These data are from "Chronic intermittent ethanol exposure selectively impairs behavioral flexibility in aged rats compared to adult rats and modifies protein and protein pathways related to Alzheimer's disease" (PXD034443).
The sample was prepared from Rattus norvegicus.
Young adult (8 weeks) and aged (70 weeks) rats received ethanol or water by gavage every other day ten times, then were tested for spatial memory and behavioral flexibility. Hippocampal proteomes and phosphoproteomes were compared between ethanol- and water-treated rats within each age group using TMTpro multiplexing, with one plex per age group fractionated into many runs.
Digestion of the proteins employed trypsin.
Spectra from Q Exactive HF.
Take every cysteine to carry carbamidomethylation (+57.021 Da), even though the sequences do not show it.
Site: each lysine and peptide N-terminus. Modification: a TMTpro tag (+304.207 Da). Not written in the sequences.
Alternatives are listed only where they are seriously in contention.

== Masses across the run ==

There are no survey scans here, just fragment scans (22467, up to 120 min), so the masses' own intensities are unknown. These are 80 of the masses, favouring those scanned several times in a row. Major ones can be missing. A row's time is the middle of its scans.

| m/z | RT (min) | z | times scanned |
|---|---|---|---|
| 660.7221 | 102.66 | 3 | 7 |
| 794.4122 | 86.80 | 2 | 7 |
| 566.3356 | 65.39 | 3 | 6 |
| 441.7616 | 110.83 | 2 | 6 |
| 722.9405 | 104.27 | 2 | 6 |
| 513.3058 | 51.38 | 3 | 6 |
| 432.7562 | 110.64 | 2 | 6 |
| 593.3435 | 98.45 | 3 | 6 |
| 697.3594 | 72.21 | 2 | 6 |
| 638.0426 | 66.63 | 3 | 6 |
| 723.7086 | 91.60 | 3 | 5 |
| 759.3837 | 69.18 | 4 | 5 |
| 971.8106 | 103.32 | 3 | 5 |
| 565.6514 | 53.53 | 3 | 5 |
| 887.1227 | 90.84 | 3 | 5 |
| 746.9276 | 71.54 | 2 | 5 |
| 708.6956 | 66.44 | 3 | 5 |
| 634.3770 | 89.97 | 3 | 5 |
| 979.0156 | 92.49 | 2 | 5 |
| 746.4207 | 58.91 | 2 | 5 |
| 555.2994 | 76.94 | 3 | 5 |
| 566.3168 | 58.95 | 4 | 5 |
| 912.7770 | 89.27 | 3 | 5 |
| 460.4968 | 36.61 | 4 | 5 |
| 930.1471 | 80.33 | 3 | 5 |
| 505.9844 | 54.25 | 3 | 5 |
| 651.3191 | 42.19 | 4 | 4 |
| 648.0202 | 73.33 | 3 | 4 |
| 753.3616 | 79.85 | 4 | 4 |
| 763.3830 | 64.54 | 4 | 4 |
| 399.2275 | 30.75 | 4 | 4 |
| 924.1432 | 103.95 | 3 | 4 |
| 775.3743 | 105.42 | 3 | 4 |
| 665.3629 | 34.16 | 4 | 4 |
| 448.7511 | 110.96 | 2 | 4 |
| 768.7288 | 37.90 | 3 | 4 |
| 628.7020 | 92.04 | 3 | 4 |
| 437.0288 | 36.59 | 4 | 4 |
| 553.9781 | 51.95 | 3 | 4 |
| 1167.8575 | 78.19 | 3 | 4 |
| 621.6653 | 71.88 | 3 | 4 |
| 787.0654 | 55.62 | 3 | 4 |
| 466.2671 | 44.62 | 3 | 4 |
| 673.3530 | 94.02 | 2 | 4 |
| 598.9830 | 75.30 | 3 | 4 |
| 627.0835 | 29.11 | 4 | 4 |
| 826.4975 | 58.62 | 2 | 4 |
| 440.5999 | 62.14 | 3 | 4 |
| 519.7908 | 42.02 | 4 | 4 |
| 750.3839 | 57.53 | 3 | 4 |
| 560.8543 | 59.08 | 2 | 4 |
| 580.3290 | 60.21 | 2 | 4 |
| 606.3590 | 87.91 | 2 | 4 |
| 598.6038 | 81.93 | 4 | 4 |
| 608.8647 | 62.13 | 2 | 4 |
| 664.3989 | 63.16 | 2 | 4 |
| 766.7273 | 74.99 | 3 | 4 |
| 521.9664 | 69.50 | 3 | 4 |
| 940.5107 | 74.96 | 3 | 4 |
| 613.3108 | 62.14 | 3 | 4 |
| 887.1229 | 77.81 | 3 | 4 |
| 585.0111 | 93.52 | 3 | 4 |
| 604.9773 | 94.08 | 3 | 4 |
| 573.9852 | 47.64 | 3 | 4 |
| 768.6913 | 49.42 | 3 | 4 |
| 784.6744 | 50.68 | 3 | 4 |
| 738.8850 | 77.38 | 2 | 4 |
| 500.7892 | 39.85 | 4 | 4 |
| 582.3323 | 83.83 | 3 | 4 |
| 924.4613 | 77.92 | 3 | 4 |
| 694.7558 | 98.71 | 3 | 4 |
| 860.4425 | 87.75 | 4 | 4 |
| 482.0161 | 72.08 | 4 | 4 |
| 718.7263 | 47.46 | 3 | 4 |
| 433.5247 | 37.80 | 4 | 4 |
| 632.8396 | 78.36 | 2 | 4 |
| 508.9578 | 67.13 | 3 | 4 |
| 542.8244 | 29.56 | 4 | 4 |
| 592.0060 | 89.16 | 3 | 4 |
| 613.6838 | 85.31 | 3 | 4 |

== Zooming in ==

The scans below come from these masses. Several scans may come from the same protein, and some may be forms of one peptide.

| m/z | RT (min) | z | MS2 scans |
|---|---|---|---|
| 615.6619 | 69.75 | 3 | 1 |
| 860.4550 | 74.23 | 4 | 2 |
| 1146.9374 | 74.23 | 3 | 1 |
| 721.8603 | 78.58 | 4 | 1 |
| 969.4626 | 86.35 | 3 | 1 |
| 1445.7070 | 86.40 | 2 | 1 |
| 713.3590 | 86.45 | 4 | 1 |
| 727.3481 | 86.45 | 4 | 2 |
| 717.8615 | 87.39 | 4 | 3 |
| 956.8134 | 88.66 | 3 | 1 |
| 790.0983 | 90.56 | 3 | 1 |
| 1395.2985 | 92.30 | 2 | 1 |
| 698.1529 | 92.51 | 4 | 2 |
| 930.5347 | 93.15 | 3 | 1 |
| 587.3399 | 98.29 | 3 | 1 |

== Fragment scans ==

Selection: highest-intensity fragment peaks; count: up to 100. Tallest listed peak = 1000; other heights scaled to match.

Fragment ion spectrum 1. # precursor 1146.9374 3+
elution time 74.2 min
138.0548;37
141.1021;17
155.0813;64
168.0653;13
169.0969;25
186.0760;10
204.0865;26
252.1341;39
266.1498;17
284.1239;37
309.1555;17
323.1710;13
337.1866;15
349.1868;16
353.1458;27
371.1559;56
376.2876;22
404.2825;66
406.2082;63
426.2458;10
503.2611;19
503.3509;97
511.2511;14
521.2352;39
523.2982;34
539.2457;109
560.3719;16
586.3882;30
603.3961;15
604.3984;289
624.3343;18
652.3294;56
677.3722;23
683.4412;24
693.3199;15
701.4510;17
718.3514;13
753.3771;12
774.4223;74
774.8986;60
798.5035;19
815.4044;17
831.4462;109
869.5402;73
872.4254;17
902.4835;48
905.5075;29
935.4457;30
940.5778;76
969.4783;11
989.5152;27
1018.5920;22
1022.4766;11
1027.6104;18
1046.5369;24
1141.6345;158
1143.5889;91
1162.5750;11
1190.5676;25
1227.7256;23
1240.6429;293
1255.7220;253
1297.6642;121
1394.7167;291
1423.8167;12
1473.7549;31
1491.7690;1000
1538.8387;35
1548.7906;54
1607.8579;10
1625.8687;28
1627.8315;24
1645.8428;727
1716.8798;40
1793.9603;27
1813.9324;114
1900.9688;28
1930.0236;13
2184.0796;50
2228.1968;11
Interpretation: VVTPPAASDIPADSPAPGPPGPPGSAGPPGPPGPR, 0.99
From: SH3-containing GRB2-like protein 3-interacting protein 1 (Sgip1, P0DJJ3)
Fragment matches: 1491.7690 (y17); 1645.8428 (y19); 1240.6429 (y14); 1394.7167 (y16); 604.3984 (b3); 1255.7220 (b10); 1297.6642 (y15); 1813.9324 (y21); 831.4462 (y9); 539.2457 (internal-PPAASD); 503.3509 (b2); 1143.5889 (y13); 940.5778 (b7); 774.4223 (y8); 869.5402 (b6); 404.2825 (b1); 155.0813 (internal-PG); 406.2082 (internal-PGPPG); 774.8986 (y18^2); 371.1559 (internal-PADS); 1548.7906 (y18); 2184.0796 (y25); 902.4835 (y10); 1716.8798 (y20); 252.1341 (internal-PGP); 284.1239 (internal-PAD); 1538.8387 (b13); 523.2982 (y5); 1473.7549 (y17-H2O); 586.3882 (b3-H2O); 1900.9688 (y22); 1625.8687 (b14); 1793.9603 (b16); 989.5152 (y11); 169.0969 (internal-PA); 1046.5369 (y12); 1627.8315 (y19-H2O); 683.4412 (b4-H2O); 1227.7256 (a10); 677.3722 (y7); 376.2876 (a1); 503.2611 (internal-PGPPGP); 798.5035 (b5); 1027.6104 (b8); 701.4510 (b4); 266.1498 (internal-PPA); 141.1021 (internal-PA-CO); 309.1555 (internal-GPPG); 349.1868 (internal-PGPP); 337.1866 (internal-PPAA); 323.1710 (internal-PAPG); 1930.0236 (b18-H2O); 1423.8167 (b12); 1607.8579 (b14-H2O); 426.2458 (y4)

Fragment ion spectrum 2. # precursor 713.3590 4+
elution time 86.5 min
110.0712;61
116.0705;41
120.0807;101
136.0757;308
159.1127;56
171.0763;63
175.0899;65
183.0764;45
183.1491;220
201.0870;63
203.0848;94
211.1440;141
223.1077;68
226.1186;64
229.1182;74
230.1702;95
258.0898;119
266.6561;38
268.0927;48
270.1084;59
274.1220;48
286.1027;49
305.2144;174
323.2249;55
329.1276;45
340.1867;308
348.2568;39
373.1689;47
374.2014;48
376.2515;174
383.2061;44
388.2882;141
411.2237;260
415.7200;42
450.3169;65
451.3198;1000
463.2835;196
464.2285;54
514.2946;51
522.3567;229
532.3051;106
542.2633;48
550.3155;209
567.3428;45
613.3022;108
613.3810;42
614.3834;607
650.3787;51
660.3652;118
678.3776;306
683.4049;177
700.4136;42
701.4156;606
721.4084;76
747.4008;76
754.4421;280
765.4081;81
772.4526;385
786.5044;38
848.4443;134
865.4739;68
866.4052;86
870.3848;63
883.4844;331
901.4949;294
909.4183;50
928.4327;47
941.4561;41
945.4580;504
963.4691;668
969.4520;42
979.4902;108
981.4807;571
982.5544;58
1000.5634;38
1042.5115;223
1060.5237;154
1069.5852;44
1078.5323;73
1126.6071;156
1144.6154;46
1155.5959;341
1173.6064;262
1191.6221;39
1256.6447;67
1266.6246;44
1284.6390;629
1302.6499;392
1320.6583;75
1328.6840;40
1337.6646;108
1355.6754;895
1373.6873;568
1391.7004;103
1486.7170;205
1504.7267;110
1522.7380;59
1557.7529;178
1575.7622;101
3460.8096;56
Interpretation: no peptide assigned

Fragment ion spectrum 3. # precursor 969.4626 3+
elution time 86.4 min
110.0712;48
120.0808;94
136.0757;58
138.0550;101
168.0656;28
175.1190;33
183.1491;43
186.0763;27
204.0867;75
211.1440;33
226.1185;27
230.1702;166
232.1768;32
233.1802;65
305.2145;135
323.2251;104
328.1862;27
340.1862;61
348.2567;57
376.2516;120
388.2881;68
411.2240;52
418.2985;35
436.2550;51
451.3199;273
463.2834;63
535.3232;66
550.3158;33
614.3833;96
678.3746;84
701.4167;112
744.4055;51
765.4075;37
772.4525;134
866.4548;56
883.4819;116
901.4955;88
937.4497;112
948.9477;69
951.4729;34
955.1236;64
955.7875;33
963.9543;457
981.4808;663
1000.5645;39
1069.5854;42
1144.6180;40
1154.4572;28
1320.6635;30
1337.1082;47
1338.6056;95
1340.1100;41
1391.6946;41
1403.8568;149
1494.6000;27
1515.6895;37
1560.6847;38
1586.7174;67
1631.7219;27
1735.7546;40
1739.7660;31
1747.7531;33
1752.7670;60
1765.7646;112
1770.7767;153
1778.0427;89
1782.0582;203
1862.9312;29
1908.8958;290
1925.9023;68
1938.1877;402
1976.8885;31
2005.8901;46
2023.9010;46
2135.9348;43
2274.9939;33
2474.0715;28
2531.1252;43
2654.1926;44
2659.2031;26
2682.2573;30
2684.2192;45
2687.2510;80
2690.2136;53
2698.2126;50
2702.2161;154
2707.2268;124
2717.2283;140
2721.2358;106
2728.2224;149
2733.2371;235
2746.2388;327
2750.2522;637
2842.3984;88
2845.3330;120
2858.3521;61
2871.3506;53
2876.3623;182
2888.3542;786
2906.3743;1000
Interpretation: unknown

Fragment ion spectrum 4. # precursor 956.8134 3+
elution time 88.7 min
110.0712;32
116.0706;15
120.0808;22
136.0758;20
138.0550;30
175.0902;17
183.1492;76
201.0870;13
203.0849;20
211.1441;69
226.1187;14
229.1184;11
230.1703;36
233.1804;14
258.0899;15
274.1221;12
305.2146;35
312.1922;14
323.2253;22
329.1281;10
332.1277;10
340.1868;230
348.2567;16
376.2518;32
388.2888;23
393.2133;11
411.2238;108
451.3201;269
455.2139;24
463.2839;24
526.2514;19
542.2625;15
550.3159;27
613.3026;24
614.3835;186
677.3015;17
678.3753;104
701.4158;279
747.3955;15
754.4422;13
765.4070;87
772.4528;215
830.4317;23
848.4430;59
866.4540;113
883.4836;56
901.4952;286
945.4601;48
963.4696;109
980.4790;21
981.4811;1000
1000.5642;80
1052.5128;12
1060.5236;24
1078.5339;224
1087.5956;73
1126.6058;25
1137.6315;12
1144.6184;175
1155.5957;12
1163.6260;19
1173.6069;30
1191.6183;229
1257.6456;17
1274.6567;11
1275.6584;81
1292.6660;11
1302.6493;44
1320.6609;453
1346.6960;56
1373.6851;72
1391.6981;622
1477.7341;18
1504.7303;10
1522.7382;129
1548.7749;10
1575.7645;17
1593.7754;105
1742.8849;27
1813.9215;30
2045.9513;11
Interpretation: ASSQSTDPLEAMAMGSVEASYK, 0.99
From: Pyruvate kinase PKM (Pkm, P11980)
Fragment matches: 981.4811 (b7); 1391.6981 (b11); 1320.6609 (b10); 901.4952 (y5); 701.4158 (y3); 451.3201 (y1); 340.1868 (internal-PLE); 1191.6183 (b9); 1078.5339 (b8); 772.4528 (y4); 614.3835 (y2); 1144.6184 (y8); 1522.7382 (b12); 866.4540 (b6); 963.4696 (b7-H2O); 411.2238 (internal-PLEA); 1593.7754 (b13); 678.3753 (b4); 765.4070 (b5); 1275.6584 (y9); 1000.5642 (y6); 183.1492 (internal-PL-CO); 1087.5956 (y7); 1373.6851 (b11-H2O); 211.1441 (internal-PL); 848.4430 (b6-H2O); 1346.6960 (y10); 883.4836 (y5-H2O); 1302.6493 (b10-H2O); 305.2146 (cleaved tag); 376.2518 (b1); 1173.6069 (b9-H2O); 550.3159 (b3); 1126.6058 (y8-H2O); 455.2139 (internal-DPLE); 463.2839 (b2); 1060.5236 (b8-H2O); 613.3026 (internal-PLEAMA); 136.0758 (imm(Y)); 203.0849 (internal-AM); 1163.6260 (a9); 1477.7341 (y11); 1575.7645 (b13-H2O); 1257.6456 (y9-H2O); 175.0902 (internal-AM-CO); 348.2567 (a1); 542.2625 (internal-PLEAM); 747.3955 (b5-H2O); 754.4422 (y4-H2O); 201.0870 (internal-EA); 1052.5128 (y17^2); 274.1221 (internal-AMA); 1292.6660 (a10); 229.1184 (internal-VE); 1504.7303 (b12-H2O); 1548.7749 (y12); 332.1277 (internal-EAM)

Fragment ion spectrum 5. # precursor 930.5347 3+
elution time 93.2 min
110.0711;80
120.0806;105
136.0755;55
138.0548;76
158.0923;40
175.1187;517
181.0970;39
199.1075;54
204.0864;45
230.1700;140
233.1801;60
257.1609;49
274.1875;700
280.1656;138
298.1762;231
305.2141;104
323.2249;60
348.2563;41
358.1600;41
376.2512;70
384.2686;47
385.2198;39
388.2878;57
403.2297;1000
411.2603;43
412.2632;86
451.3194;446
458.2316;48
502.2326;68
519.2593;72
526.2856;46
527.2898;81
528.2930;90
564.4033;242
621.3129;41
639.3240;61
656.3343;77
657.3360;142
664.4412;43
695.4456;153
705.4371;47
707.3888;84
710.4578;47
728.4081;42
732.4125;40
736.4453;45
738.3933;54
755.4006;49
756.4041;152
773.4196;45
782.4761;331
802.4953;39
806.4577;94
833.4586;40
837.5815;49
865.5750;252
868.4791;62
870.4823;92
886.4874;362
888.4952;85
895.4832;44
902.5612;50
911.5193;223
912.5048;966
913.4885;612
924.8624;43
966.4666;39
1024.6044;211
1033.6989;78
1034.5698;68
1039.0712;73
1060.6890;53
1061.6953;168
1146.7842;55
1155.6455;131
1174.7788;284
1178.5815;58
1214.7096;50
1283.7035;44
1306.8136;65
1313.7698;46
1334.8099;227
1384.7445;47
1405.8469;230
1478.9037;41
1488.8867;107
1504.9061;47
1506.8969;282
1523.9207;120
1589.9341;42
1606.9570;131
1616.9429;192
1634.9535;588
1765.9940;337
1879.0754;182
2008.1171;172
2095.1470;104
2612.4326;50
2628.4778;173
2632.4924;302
Interpretation: AGKPVICATQMLESMIK, 0.99
From: Pyruvate kinase PKM (Pkm, P11980)
Fragment matches: 1634.9535 (b10); 451.3194 (y1); 1765.9940 (b11); 782.4761 (y4); 1174.7788 (b6); 1506.8969 (b9); 865.5750 (b3); 564.4033 (y2); 1405.8469 (b8); 1334.8099 (b7); 911.5193 (y5); 1024.6044 (y6); 1616.9429 (b10-H2O); 1879.0754 (b12); 2008.1171 (b13); 1061.6953 (b5); 695.4456 (y3); 1606.9570 (a10); 1155.6455 (y7); 1488.8867 (b9-H2O); 305.2141 (cleaved tag); 2095.1470 (b14); 1033.6989 (a5); 1039.0712 (b14-H2O^2); 376.2512 (b1); 502.2326 (internal-QMLE); 1306.8136 (a7); 1146.7842 (a6); 837.5815 (a3); 1384.7445 (y9); 1283.7035 (y8); 924.8624 (prec-NH3^3); 348.2563 (a1); 1478.9037 (a9)

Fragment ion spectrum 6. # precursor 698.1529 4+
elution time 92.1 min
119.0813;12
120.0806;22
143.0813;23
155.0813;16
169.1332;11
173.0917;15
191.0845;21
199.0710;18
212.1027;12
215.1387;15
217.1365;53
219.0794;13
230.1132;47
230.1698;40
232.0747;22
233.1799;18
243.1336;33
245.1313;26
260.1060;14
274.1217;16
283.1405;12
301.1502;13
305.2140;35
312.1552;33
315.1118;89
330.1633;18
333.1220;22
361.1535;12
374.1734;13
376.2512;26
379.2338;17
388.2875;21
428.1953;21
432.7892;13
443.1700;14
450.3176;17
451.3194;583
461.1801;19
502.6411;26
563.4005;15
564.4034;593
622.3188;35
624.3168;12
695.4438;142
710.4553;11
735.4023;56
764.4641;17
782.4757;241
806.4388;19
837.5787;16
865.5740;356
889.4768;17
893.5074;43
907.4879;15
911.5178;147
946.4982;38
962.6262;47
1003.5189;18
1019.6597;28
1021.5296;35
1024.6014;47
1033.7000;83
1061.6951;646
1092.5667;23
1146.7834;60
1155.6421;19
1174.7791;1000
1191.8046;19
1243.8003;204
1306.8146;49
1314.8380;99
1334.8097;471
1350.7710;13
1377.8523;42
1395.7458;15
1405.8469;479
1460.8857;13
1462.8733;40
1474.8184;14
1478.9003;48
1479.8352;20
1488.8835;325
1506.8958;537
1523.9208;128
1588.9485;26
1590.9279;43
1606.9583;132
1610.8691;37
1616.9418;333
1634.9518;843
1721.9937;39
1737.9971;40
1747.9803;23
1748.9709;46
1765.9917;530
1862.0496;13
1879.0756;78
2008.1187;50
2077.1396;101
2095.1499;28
Same neutral mass as scan 5, at another charge. Shared peaks include that scan's b14, y1, y2, y3, y4, y5, y6 and y7.
Interpretation: AGKPVICATQMLESMIK, 0.99
From: Pyruvate kinase PKM (Pkm, P11980)
Fragment matches: 1174.7791 (b6); 1634.9518 (b10); 1061.6951 (b5); 564.4034 (y2); 451.3194 (y1); 1506.8958 (b9); 1765.9917 (b11); 1405.8469 (b8); 1334.8097 (b7); 865.5740 (b3); 1616.9418 (b10-H2O); 1488.8835 (b9-H2O); 782.4757 (y4); 911.5178 (y5); 695.4438 (y3); 1606.9583 (a10); 2077.1396 (b14-H2O); 315.1118 (internal-CAT-H2O); 1033.7000 (a5); 1879.0756 (b12); 1146.7834 (a6); 217.1365 (internal-ML-CO); 2008.1187 (b13); 1306.8146 (a7); 1478.9003 (a9); 1024.6014 (y6); 230.1132 (internal-TQ); 962.6262 (b4); 1748.9709 (b11-NH3); 893.5074 (y5-H2O); 1377.8523 (a8); 1737.9971 (a11); 305.2140 (cleaved tag); 312.1552 (internal-LES-H2O); 243.1336 (internal-LE); 2095.1499 (b14); 376.2512 (b1); 245.1313 (internal-ML); 1747.9803 (b11-H2O); 232.0747 (internal-CA); 333.1220 (internal-CAT); 191.0845 (internal-SM-CO); 1155.6421 (y7); 461.1801 (internal-CATQ); 330.1633 (internal-LES); 764.4641 (y4-H2O); 837.5787 (a3); 155.0813 (internal-AT-H2O); 274.1217 (internal-IC); 215.1387 (internal-LE-CO); 173.0917 (internal-AT); 260.1060 (internal-QM); 219.0794 (internal-SM); 1862.0496 (b12-NH3); 374.1734 (internal-MLE); 301.1502 (internal-ATQ); 212.1027 (internal-TQ-H2O); 361.1535 (internal-TQM); 283.1405 (internal-ATQ-H2O)

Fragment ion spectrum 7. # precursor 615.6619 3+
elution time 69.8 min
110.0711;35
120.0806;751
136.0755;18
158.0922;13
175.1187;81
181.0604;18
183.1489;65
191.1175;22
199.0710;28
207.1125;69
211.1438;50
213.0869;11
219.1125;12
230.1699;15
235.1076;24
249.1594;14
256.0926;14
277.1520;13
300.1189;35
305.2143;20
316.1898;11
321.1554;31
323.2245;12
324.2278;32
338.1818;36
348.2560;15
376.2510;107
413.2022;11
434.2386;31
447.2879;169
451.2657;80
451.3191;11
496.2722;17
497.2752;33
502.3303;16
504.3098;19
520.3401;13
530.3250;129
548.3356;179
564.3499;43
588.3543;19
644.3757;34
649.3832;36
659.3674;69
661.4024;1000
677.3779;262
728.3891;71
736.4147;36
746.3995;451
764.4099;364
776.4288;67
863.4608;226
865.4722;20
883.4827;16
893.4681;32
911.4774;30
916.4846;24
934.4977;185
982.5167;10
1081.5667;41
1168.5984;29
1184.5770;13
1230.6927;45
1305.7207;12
Interpretation: AATESFASDPILYR, 0.99
From: Pyruvate kinase PKM (Pkm, P11980)
Fragment matches: 661.4024 (y5); 120.0806 (imm(F)); 746.3995 (b5-H2O); 764.4099 (b5); 677.3779 (b4); 863.4608 (y7); 934.4977 (y8); 548.3356 (b3); 447.2879 (b2); 530.3250 (b3-H2O); 376.2510 (b1); 175.1187 (y1); 451.2657 (y3); 659.3674 (b4-H2O); 207.1125 (internal-SF-CO); 776.4288 (y6); 183.1489 (internal-PI-CO); 211.1438 (internal-PI); 564.3499 (y4); 1081.5667 (y9); 338.1818 (y2); 649.3832 (a4); 736.4147 (a5); 300.1189 (internal-SDP); 644.3757 (y5-NH3); 324.2278 (internal-PIL); 893.4681 (b6-H2O); 434.2386 (y3-NH3); 321.1554 (y2-NH3); 911.4774 (b6); 1168.5984 (y10); 235.1076 (internal-SF); 916.4846 (y8-H2O); 191.1175 (internal-FA-CO); 305.2143 (cleaved tag); 136.0755 (imm(Y)); 883.4827 (a6); 348.2560 (a1); 249.1594 (internal-LY-CO); 277.1520 (internal-LY); 520.3401 (a3); 1184.5770 (b9); 158.0922 (y1-NH3); 219.1125 (internal-FA); 213.0869 (internal-DP); 413.2022 (internal-SDPI); 982.5167 (b7)

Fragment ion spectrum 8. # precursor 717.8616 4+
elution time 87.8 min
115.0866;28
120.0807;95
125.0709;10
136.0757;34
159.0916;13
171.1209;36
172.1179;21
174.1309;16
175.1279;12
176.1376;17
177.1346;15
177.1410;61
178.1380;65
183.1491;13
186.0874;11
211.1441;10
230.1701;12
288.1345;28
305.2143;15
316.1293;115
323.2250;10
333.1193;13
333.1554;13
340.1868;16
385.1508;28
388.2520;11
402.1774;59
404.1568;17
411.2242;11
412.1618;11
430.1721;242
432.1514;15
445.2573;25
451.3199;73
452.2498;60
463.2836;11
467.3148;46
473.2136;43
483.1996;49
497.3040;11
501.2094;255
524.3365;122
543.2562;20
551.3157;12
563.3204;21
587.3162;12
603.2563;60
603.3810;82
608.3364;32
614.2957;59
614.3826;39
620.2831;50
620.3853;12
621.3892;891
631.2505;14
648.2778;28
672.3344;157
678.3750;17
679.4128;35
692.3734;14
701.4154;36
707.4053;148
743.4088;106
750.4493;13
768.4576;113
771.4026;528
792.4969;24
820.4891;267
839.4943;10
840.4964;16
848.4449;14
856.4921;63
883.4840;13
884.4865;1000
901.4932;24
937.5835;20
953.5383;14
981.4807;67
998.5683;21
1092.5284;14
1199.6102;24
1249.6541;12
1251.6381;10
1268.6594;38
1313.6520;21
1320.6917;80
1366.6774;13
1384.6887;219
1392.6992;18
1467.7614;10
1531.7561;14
Same neutral mass as scan 4, at another charge. The peaks in common include scan 4's b2, b4, b7, y1, y2, y3 and y5.
Interpretation: ASSQSTDPLEAMAMGSVEASYK, 0.90
From: Pyruvate kinase PKM (Pkm, P11980)
Fragment matches: 451.3199 (y1); 981.4807 (b7); 614.3826 (y2); 701.4154 (y3); 136.0757 (imm(Y)); 901.4932 (y5); 678.3750 (b4); 305.2143 (cleaved tag); 1531.7561 (y12-NH3); 848.4449 (b6-H2O); 883.4840 (y5-H2O); 463.2836 (b2)

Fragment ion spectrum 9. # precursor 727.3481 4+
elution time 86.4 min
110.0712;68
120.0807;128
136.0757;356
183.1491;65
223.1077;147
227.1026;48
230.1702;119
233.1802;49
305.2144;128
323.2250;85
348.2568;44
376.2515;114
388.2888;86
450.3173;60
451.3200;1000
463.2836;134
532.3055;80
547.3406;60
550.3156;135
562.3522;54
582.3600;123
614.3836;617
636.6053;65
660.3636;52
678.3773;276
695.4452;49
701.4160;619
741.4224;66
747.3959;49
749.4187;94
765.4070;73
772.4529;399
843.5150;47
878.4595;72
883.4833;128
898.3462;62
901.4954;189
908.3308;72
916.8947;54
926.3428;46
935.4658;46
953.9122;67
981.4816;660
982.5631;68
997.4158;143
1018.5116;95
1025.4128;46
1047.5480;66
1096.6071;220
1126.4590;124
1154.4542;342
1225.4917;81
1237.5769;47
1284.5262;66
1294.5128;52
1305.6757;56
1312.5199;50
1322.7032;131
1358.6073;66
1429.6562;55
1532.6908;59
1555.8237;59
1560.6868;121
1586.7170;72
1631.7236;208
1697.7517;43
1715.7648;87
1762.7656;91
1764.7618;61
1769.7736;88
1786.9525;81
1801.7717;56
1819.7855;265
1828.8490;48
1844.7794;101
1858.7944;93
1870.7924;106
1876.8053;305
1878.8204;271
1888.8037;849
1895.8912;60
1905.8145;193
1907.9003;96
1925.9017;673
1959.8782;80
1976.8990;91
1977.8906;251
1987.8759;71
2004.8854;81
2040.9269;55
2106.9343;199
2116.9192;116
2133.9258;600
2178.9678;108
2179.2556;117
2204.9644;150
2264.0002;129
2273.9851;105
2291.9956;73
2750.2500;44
Compared with scan 4, the neutral mass is about 37.94 Da heavier. Recurring here: scan 4's b4, b5, b7, y1, y2, y3, y4 and y5. Moved by the same mass: that scan's b10 to 1358.6073, b11 to 1429.6562, b12 to 1560.6868, b13 to 1631.7236.
Interpretation: ASSQSTDPLEAMAMGSVEASYK with a calcium ion in place of two protons (+37.947 Da); the site is not settled, 0.90
From: Pyruvate kinase PKM (Pkm, P11980)
Fragment matches: 451.3200 (y1); 1888.8037 (b16-H2O); 1925.9017 (y15); 981.4816 (b7); 701.4160 (y3); 614.3836 (y2); 772.4529 (y4); 136.0757 (imm(Y)); 678.3773 (b4); 1819.7855 (b15); 1631.7236 (b13); 901.4954 (y5); 550.3156 (b3); 463.2836 (b2); 883.4833 (y5-H2O); 305.2144 (cleaved tag); 1560.6868 (b12); 2116.9192 (b18-H2O); 376.2515 (b1); 1907.9003 (y15-H2O); 1762.7656 (b14); 1715.7648 (y13); 532.3055 (b3-H2O); 765.4070 (b5); 1987.8759 (b17-H2O); 982.5631 (y6-H2O); 1358.6073 (b10); 1532.6908 (a12); 1801.7717 (b15-H2O); 1429.6562 (b11); 2040.9269 (y16); 660.3636 (b4-H2O); 747.3959 (b5-H2O); 1828.8490 (y14); 348.2568 (a1); 1697.7517 (y13-H2O)

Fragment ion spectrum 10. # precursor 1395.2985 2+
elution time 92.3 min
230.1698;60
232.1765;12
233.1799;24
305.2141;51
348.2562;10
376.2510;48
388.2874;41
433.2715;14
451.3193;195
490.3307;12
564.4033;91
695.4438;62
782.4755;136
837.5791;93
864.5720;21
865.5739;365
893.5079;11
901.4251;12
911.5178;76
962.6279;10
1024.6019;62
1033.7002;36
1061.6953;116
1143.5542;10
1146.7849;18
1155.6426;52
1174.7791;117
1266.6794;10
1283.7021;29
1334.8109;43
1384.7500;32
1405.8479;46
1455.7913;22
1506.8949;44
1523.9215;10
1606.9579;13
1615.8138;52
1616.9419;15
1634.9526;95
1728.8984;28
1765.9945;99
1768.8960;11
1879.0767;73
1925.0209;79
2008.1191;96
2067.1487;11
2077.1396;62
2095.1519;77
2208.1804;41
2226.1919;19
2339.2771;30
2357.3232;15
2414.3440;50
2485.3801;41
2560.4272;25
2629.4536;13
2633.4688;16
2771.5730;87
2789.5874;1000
The same neutral mass as scan 6, at another charge and at about the same time. The peaks in common include that scan's b14, y1, y2, y3, y4, y5, y6 and y7.
Interpretation: AGKPVICATQMLESMIK, 0.99
From: Pyruvate kinase PKM (Pkm, P11980)
Fragment matches: 2789.5874 (prec); 865.5739 (b3); 451.3193 (y1); 782.4755 (y4); 1174.7791 (b6); 1061.6953 (b5); 1765.9945 (b11); 2008.1191 (b13); 1634.9526 (b10); 837.5791 (a3); 564.4033 (y2); 1925.0209 (y14); 2095.1519 (b14); 911.5178 (y5); 1879.0767 (b12); 2077.1396 (b14-H2O); 695.4438 (y3); 1024.6019 (y6); 1615.8138 (y11); 1155.6426 (y7); 305.2141 (cleaved tag); 2414.3440 (y16); 376.2510 (b1); 1405.8479 (b8); 1506.8949 (b9); 1334.8109 (b7); 2208.1804 (b15-H2O); 1033.7002 (a5); 1384.7500 (y9); 2339.2771 (b16); 1283.7021 (y8); 1728.8984 (y12); 1455.7913 (y10); 2226.1919 (b15); 1146.7849 (a6); 2357.3232 (y15); 1616.9419 (b10-H2O); 433.2715 (b2); 1606.9579 (a10); 490.3307 (internal-GK); 2067.1487 (a14); 893.5079 (y5-H2O); 348.2562 (a1); 962.6279 (b4); 1266.6794 (y8-NH3)

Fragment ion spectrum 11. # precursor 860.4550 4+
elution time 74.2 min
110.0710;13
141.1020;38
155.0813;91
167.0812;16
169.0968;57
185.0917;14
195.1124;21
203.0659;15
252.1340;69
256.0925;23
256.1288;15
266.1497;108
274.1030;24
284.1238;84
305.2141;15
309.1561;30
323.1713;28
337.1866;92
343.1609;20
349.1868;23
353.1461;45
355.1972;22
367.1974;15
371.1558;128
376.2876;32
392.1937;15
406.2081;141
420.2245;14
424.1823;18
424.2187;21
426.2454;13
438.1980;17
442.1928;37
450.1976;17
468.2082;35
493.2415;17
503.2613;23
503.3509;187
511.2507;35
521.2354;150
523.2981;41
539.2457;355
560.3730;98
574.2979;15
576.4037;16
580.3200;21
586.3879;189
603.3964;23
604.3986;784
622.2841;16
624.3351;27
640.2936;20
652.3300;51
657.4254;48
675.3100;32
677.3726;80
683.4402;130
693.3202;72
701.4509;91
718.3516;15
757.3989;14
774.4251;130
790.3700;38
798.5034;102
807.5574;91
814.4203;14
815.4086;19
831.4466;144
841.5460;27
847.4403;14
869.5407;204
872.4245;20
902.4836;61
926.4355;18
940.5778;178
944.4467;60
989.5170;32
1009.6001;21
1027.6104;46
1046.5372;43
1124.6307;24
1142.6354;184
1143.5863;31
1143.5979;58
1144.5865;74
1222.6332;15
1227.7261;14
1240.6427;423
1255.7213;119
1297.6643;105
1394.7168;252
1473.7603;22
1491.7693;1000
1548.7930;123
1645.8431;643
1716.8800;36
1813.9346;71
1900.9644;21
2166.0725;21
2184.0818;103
The same neutral mass as scan 1, in a different charge state and at about the same time. Shared peaks include scan 1's y16, y17, y18, y19, y20, y21, y22 and y25.
Interpretation: VVTPPAASDIPADSPAPGPPGPPGSAGPPGPPGPR, 0.99
From: SH3-containing GRB2-like protein 3-interacting protein 1 (Sgip1, P0DJJ3)
Fragment matches: 1491.7693 (y17); 604.3986 (b3); 1645.8431 (y19); 1240.6427 (y14); 539.2457 (internal-PPAASD); 1394.7168 (y16); 869.5407 (b6); 586.3879 (b3-H2O); 503.3509 (b2); 1142.6354 (b9); 940.5778 (b7); 831.4466 (y9); 406.2081 (internal-PGPPG); 774.4251 (y8); 683.4402 (b4-H2O); 371.1558 (internal-PADS); 1548.7930 (y18); 1255.7213 (b10); 266.1497 (internal-PPA); 1297.6643 (y15); 2184.0818 (y25); 798.5034 (b5); 337.1866 (internal-PPAA); 701.4509 (b4); 155.0813 (internal-PG); 284.1238 (internal-PAD); 677.3726 (y7); 1813.9346 (y21); 252.1340 (internal-PGP); 902.4836 (y10); 169.0968 (internal-PA); 1027.6104 (b8); 1046.5372 (y12); 523.2981 (y5); 141.1020 (internal-PA-CO); 442.1928 (internal-PAASD); 1716.8800 (y20); 468.2082 (internal-PADSP); 989.5170 (y11); 376.2876 (a1); 1143.5863 (y13); 309.1561 (internal-GPPG); 323.1713 (internal-PAPG); 841.5460 (a6); 1124.6307 (b9-H2O); 274.1030 (internal-ASD); 503.2613 (internal-PGPPGP); 349.1868 (internal-PGPP); 256.0925 (internal-ASD-H2O); 1473.7603 (y17-H2O); 580.3200 (y6); 424.2187 (internal-PPAAS); 1900.9644 (y22); 2166.0725 (y25-H2O); 195.1124 (internal-PP); 1009.6001 (b8-H2O); 493.2415 (internal-PGPPGS); 576.4037 (a3); 167.0812 (internal-SP-H2O); 367.1974 (internal-TPPA); 203.0659 (internal-SD); 305.2141 (cleaved tag); 1222.6332 (y14-H2O); 256.1288 (internal-SPA); 757.3989 (y8-NH3); 814.4203 (y9-NH3); 420.2245 (internal-PAPGP); 185.0917 (internal-SP); 1227.7261 (a10); 426.2454 (y4)

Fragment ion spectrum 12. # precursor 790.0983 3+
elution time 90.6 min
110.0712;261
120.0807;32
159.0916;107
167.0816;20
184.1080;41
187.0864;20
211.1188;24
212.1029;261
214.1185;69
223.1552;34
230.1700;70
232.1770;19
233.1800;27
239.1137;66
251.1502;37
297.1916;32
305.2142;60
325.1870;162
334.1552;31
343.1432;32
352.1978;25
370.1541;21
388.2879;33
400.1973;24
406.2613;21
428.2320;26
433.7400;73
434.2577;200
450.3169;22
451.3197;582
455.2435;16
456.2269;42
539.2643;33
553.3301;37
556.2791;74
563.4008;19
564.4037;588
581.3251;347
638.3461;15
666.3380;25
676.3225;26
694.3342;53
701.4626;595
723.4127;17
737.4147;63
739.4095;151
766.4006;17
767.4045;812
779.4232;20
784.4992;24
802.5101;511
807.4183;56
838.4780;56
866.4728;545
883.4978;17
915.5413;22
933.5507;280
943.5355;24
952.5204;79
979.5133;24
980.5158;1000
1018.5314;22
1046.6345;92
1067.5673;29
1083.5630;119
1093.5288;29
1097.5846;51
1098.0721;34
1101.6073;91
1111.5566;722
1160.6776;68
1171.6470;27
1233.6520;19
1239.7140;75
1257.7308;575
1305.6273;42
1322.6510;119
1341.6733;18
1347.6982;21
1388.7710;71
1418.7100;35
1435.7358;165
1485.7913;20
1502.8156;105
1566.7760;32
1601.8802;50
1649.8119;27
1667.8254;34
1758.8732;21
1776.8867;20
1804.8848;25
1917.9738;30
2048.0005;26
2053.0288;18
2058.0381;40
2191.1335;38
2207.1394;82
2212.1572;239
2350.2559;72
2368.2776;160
Interpretation: EFWVNMPNLMTHLK, 0.99
From: SH3-containing GRB2-like protein 3-interacting protein 1 (Sgip1, P0DJJ3)
Fragment matches: 980.5158 (b5); 767.4045 (b3); 1111.5566 (b6); 701.4626 (y3); 564.4037 (y2); 451.3197 (y1); 1257.7308 (y8); 866.4728 (b4); 802.5101 (y4); 581.3251 (b2); 933.5507 (y5); 212.1029 (internal-PN); 110.0712 (imm(H)); 434.2577 (b1); 1435.7358 (b9); 325.1870 (internal-PNL); 2368.2776 (prec); 739.4095 (a3); 1083.5630 (a6); 1322.6510 (b8); 159.0916 (imm(W)); 1502.8156 (y10); 1046.6345 (y6); 952.5204 (a5); 1239.7140 (y8-H2O); 1388.7710 (y9); 214.1185 (internal-VN); 1160.6776 (y7); 239.1137 (internal-TH); 305.2142 (cleaved tag); 838.4780 (a4); 694.3342 (internal-PNLMTH); 1601.8802 (y11); 456.2269 (internal-MPNL); 1305.6273 (b8-NH3); 184.1080 (internal-PN-CO); 553.3301 (a2); 251.1502 (internal-HL); 1418.7100 (b9-NH3); 1667.8254 (b11); 223.1552 (internal-HL-CO); 1566.7760 (b10); 120.0807 (imm(F)); 343.1432 (internal-NMP); 334.1552 (internal-FW); 1917.9738 (b13); 1649.8119 (b11-H2O); 1804.8848 (b12); 352.1978 (internal-THL); 400.1973 (internal-WVN); 211.1188 (internal-TH-CO); 784.4992 (y4-H2O); 915.5413 (y5-H2O); 406.2613 (a1); 370.1541 (internal-MTH); 1485.7913 (y10-NH3); 1776.8867 (a12)

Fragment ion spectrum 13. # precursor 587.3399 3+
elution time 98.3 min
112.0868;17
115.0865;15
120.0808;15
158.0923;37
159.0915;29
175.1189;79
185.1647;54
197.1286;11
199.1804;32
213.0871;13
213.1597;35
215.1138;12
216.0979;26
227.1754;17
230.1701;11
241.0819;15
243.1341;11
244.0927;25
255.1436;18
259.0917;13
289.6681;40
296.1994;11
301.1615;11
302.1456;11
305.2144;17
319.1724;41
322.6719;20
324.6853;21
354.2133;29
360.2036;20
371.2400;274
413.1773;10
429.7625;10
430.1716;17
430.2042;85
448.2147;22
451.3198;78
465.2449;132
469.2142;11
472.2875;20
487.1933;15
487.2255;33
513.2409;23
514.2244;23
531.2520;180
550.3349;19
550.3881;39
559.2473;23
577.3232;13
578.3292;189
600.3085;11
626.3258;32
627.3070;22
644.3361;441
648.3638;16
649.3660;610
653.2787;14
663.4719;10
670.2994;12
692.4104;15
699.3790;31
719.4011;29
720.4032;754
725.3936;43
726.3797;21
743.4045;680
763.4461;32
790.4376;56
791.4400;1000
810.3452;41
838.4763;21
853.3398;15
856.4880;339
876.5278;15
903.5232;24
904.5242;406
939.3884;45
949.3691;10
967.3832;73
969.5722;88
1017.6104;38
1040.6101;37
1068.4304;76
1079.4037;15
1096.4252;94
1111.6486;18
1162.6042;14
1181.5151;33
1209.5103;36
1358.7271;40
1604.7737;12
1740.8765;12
Interpretation: CLAAALIVLT(-h2o)ESGR, 0.65; else CLAAALIVLTE(-h2o)SGR, 0.25
Too few site-determining ions to place the modification firmly.
From: Pyruvate kinase PKM (Pkm, P11980)
Fragment matches for the leading candidate: 791.4400 (b5); 720.4032 (b4); 743.4045 (y7); 649.3660 (b3); 644.3361 (y6); 904.5242 (b6); 856.4880 (y8); 578.3292 (b2); 531.2520 (y5); 465.2449 (b1); 969.5722 (y9); 430.2042 (y4-H2O); 175.1189 (y1); 185.1647 (internal-IV-CO); 725.3936 (y7-H2O); 319.1724 (y3); 1017.6104 (b7); 158.0923 (y1-NH3); 1040.6101 (y10); 213.1597 (internal-IV); 199.1804 (internal-LI-CO); 626.3258 (y6-H2O); 763.4461 (a5); 216.0979 (y4-NH3^2); 514.2244 (y5-NH3); 513.2409 (y5-H2O); 448.2147 (y4); 627.3070 (y6-NH3); 726.3797 (y7-NH3); 838.4763 (y8-H2O); 322.6719 (y6^2); 550.3349 (a2); 1111.6486 (y11); 112.0868 (imm(R-NH3)); 305.2144 (cleaved tag); 227.1754 (internal-LI); 876.5278 (a6); 692.4104 (a4); 213.0871 (internal-T(-h2o)E); 215.1138 (y2-NH3); 296.1994 (internal-VLT(-h2o)); 197.1286 (internal-LT(-h2o)); 301.1615 (y3-H2O); 302.1456 (y3-NH3)

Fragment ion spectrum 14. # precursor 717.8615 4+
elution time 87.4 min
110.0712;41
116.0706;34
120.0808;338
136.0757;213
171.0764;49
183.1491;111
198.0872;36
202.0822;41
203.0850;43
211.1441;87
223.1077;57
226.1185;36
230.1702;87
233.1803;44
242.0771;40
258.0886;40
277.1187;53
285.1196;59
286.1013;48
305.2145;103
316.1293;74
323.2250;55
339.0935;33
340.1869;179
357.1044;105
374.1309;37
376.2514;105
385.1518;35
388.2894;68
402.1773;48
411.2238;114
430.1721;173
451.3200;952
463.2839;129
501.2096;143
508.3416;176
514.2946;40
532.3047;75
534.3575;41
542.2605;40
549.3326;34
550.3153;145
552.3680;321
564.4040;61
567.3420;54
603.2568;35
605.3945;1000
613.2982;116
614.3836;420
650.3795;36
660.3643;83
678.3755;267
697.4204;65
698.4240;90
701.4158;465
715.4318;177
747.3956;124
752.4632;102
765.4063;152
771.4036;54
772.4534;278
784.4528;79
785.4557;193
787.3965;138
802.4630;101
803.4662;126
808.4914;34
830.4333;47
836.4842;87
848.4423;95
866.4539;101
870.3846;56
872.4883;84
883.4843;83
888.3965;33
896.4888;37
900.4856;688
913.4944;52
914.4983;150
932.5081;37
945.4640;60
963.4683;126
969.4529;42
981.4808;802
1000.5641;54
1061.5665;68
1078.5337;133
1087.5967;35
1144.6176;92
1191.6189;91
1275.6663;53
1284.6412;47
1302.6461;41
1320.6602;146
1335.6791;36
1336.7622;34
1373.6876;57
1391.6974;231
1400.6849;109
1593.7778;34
Same precursor as scan 8 and at about the same time. The peaks in common include that scan's b2, b4, b7, y1, y2 and y3.
Interpretation: ASSQSTDPLEAMAMGSVEASYK, 0.99
From: Pyruvate kinase PKM (Pkm, P11980)
Fragment matches: 451.3200 (y1); 981.4808 (b7); 701.4158 (y3); 614.3836 (y2); 772.4534 (y4); 678.3755 (b4); 1391.6974 (b11); 136.0757 (imm(Y)); 340.1869 (internal-PLE); 765.4063 (b5); 1320.6602 (b10); 550.3153 (b3); 1078.5337 (b8); 463.2839 (b2); 963.4683 (b7-H2O); 747.3956 (b5-H2O); 613.2982 (internal-PLEAMA); 411.2238 (internal-PLEA); 183.1491 (internal-PL-CO); 376.2514 (b1); 305.2145 (cleaved tag); 866.4539 (b6); 848.4423 (b6-H2O); 1144.6176 (y8); 1191.6189 (b9); 211.1441 (internal-PL); 883.4843 (y5-H2O); 660.3643 (b4-H2O); 532.3047 (b3-H2O); 1373.6876 (b11-H2O); 1000.5641 (y6); 1275.6663 (y9); 203.0850 (internal-AM); 1302.6461 (b10-H2O); 542.2605 (internal-PLEAM); 650.3795 (a4); 1087.5967 (y7); 1593.7778 (b13)

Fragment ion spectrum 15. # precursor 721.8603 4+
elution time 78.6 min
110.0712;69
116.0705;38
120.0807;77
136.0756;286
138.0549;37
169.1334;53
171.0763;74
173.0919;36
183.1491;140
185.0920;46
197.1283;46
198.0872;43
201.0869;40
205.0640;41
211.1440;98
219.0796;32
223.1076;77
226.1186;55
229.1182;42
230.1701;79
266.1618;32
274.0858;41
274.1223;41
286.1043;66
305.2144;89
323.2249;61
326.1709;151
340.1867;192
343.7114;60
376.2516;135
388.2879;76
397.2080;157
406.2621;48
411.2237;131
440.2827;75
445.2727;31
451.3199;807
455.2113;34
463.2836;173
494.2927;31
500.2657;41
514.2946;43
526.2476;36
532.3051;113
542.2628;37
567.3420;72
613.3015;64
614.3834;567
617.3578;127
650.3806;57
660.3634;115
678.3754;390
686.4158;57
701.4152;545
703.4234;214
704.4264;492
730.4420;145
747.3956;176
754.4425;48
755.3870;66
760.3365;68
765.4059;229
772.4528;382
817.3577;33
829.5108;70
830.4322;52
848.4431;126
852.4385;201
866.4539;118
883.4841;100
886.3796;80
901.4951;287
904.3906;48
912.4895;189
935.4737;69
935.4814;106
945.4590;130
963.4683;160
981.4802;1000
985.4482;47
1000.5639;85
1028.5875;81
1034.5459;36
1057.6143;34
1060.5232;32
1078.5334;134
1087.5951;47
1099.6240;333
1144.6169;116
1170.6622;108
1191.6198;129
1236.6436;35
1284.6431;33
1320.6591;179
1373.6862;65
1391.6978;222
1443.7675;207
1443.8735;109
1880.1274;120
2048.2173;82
Relative to scan 4, the neutral mass is about 15.99 Da heavier. Shared peaks include scan 4's y1, y2, y3, y4, y5, y6, y7 and y8. Moved by the same mass, divided by the ion's charge: that scan's y17^2 to 1060.5232.
Interpretation: ASSQSTDPLEAMAM(ox)GSVEASYK, 0.55; else ASSQSTDPLEAM(ox)AMGSVEASYK, 0.45
Too few site-determining ions to place the modification firmly.
From: Pyruvate kinase PKM (Pkm, P11980)
Fragment matches for the leading candidate: 981.4802 (b7); 451.3199 (y1); 614.3834 (y2); 701.4152 (y3); 678.3754 (b4); 772.4528 (y4); 901.4951 (y5); 136.0756 (imm(Y)); 765.4059 (b5); 1391.6978 (b11); 340.1867 (internal-PLE); 1320.6591 (b10); 747.3956 (b5-H2O); 463.2836 (b2); 963.4683 (b7-H2O); 326.1709 (internal-DPL); 183.1491 (internal-PL-CO); 376.2516 (b1); 1078.5334 (b8); 411.2237 (internal-PLEA); 1191.6198 (b9); 848.4431 (b6-H2O); 866.4539 (b6); 1144.6169 (y8); 660.3634 (b4-H2O); 532.3051 (b3-H2O); 883.4841 (y5-H2O); 211.1440 (internal-PL); 305.2144 (cleaved tag); 1000.5639 (y6); 1373.6862 (b11-H2O); 613.3015 (internal-PLEAMA); 650.3806 (a4); 754.4425 (y4-H2O); 1087.5951 (y7); 229.1182 (internal-VE); 205.0640 (internal-M(ox)G); 274.1223 (internal-AMA); 201.0869 (internal-EA); 542.2628 (internal-PLEAM); 173.0919 (internal-EA-CO); 455.2113 (internal-DPLE); 219.0796 (internal-AM(ox)); 1060.5232 (y17^2); 445.2727 (b2-H2O)

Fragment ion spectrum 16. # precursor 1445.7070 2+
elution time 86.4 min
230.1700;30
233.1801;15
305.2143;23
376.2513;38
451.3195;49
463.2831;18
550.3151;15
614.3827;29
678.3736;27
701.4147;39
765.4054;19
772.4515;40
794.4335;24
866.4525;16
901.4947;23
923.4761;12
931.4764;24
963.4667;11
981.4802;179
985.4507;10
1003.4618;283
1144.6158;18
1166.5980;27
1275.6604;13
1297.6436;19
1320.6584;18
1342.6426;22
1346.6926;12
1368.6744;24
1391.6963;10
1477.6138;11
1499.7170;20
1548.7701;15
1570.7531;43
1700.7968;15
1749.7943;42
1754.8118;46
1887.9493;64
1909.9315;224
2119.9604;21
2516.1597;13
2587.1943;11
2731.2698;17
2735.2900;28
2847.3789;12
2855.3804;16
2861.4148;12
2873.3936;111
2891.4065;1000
Relative to scan 4, the neutral mass is about 21.98 Da heavier. The peaks in common include that scan's b6, b7, b10, b11, y1, y2, y3 and y4. Shifted by that mass: that scan's y5 to 923.4761, y8 to 1166.5980, y9 to 1297.6436, y10 to 1368.6744, y11 to 1499.7170.
Interpretation: ASSQSTDPLEAMAMGSVEASYK plus a sodium ion in place of a proton (+21.982 Da), site not determined, 0.90
From: Pyruvate kinase PKM (Pkm, P11980)
Fragment matches: 1909.9315 (y15); 981.4802 (b7); 451.3195 (y1); 1570.7531 (y12); 772.4515 (y4); 701.4147 (y3); 376.2513 (b1); 614.3827 (y2); 678.3736 (b4); 1166.5980 (y8); 1368.6744 (y10); 305.2143 (cleaved tag); 1499.7170 (y11); 765.4054 (b5); 1297.6436 (y9); 1320.6584 (b10); 463.2831 (b2); 866.4525 (b6); 550.3151 (b3); 923.4761 (y5); 963.4667 (b7-H2O); 1391.6963 (b11)

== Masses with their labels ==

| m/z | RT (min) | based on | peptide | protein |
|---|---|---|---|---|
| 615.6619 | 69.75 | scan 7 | AATESFASDPILYR | Pkm |
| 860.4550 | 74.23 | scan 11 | VVTPPAASDIPADSPAPGPPGPPGSAGPPGPPGPR | Sgip1 |
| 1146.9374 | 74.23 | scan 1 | VVTPPAASDIPADSPAPGPPGPPGSAGPPGPPGPR | Sgip1 |
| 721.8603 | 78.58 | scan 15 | ASSQSTDPLEAMAM(ox)GSVEASYK (site uncertain) | Pkm |
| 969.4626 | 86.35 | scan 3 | unknown | - |
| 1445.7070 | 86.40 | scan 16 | ASSQSTDPLEAMAMGSVEASYK + a sodium ion in place of a proton (+21.982 Da) (site open) | Pkm |
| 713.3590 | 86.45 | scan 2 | unknown | - |
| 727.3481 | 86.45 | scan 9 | ASSQSTDPLEAMAMGSVEASYK, carrying a calcium ion in place of two protons (+37.947 Da) at an undetermined site | Pkm |
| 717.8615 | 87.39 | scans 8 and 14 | ASSQSTDPLEAMAMGSVEASYK | Pkm |
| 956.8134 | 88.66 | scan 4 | ASSQSTDPLEAMAMGSVEASYK | Pkm |
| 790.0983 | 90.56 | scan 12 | EFWVNMPNLMTHLK | Sgip1 |
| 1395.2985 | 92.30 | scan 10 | AGKPVICATQMLESMIK | Pkm |
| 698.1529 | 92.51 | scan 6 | AGKPVICATQMLESMIK | Pkm |
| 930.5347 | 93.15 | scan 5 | AGKPVICATQMLESMIK | Pkm |
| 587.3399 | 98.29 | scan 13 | CLAAALIVLT(-h2o)ESGR (site uncertain) | Pkm |

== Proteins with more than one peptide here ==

- Scans 1, 11 and 12: 2 peptides of SH3-containing GRB2-like protein 3-interacting protein 1 (Sgip1, P0DJJ3). These scans cover residues 333-367 and 643-656 of its 827 residues.
- Scans 4, 5, 6, 7, 8, 9, 10, 13, 14, 15 and 16: 4 peptides of Pyruvate kinase PKM (Pkm, P11980). These scans cover residues 93-106, 320-336 and 401-436 of its 531 residues.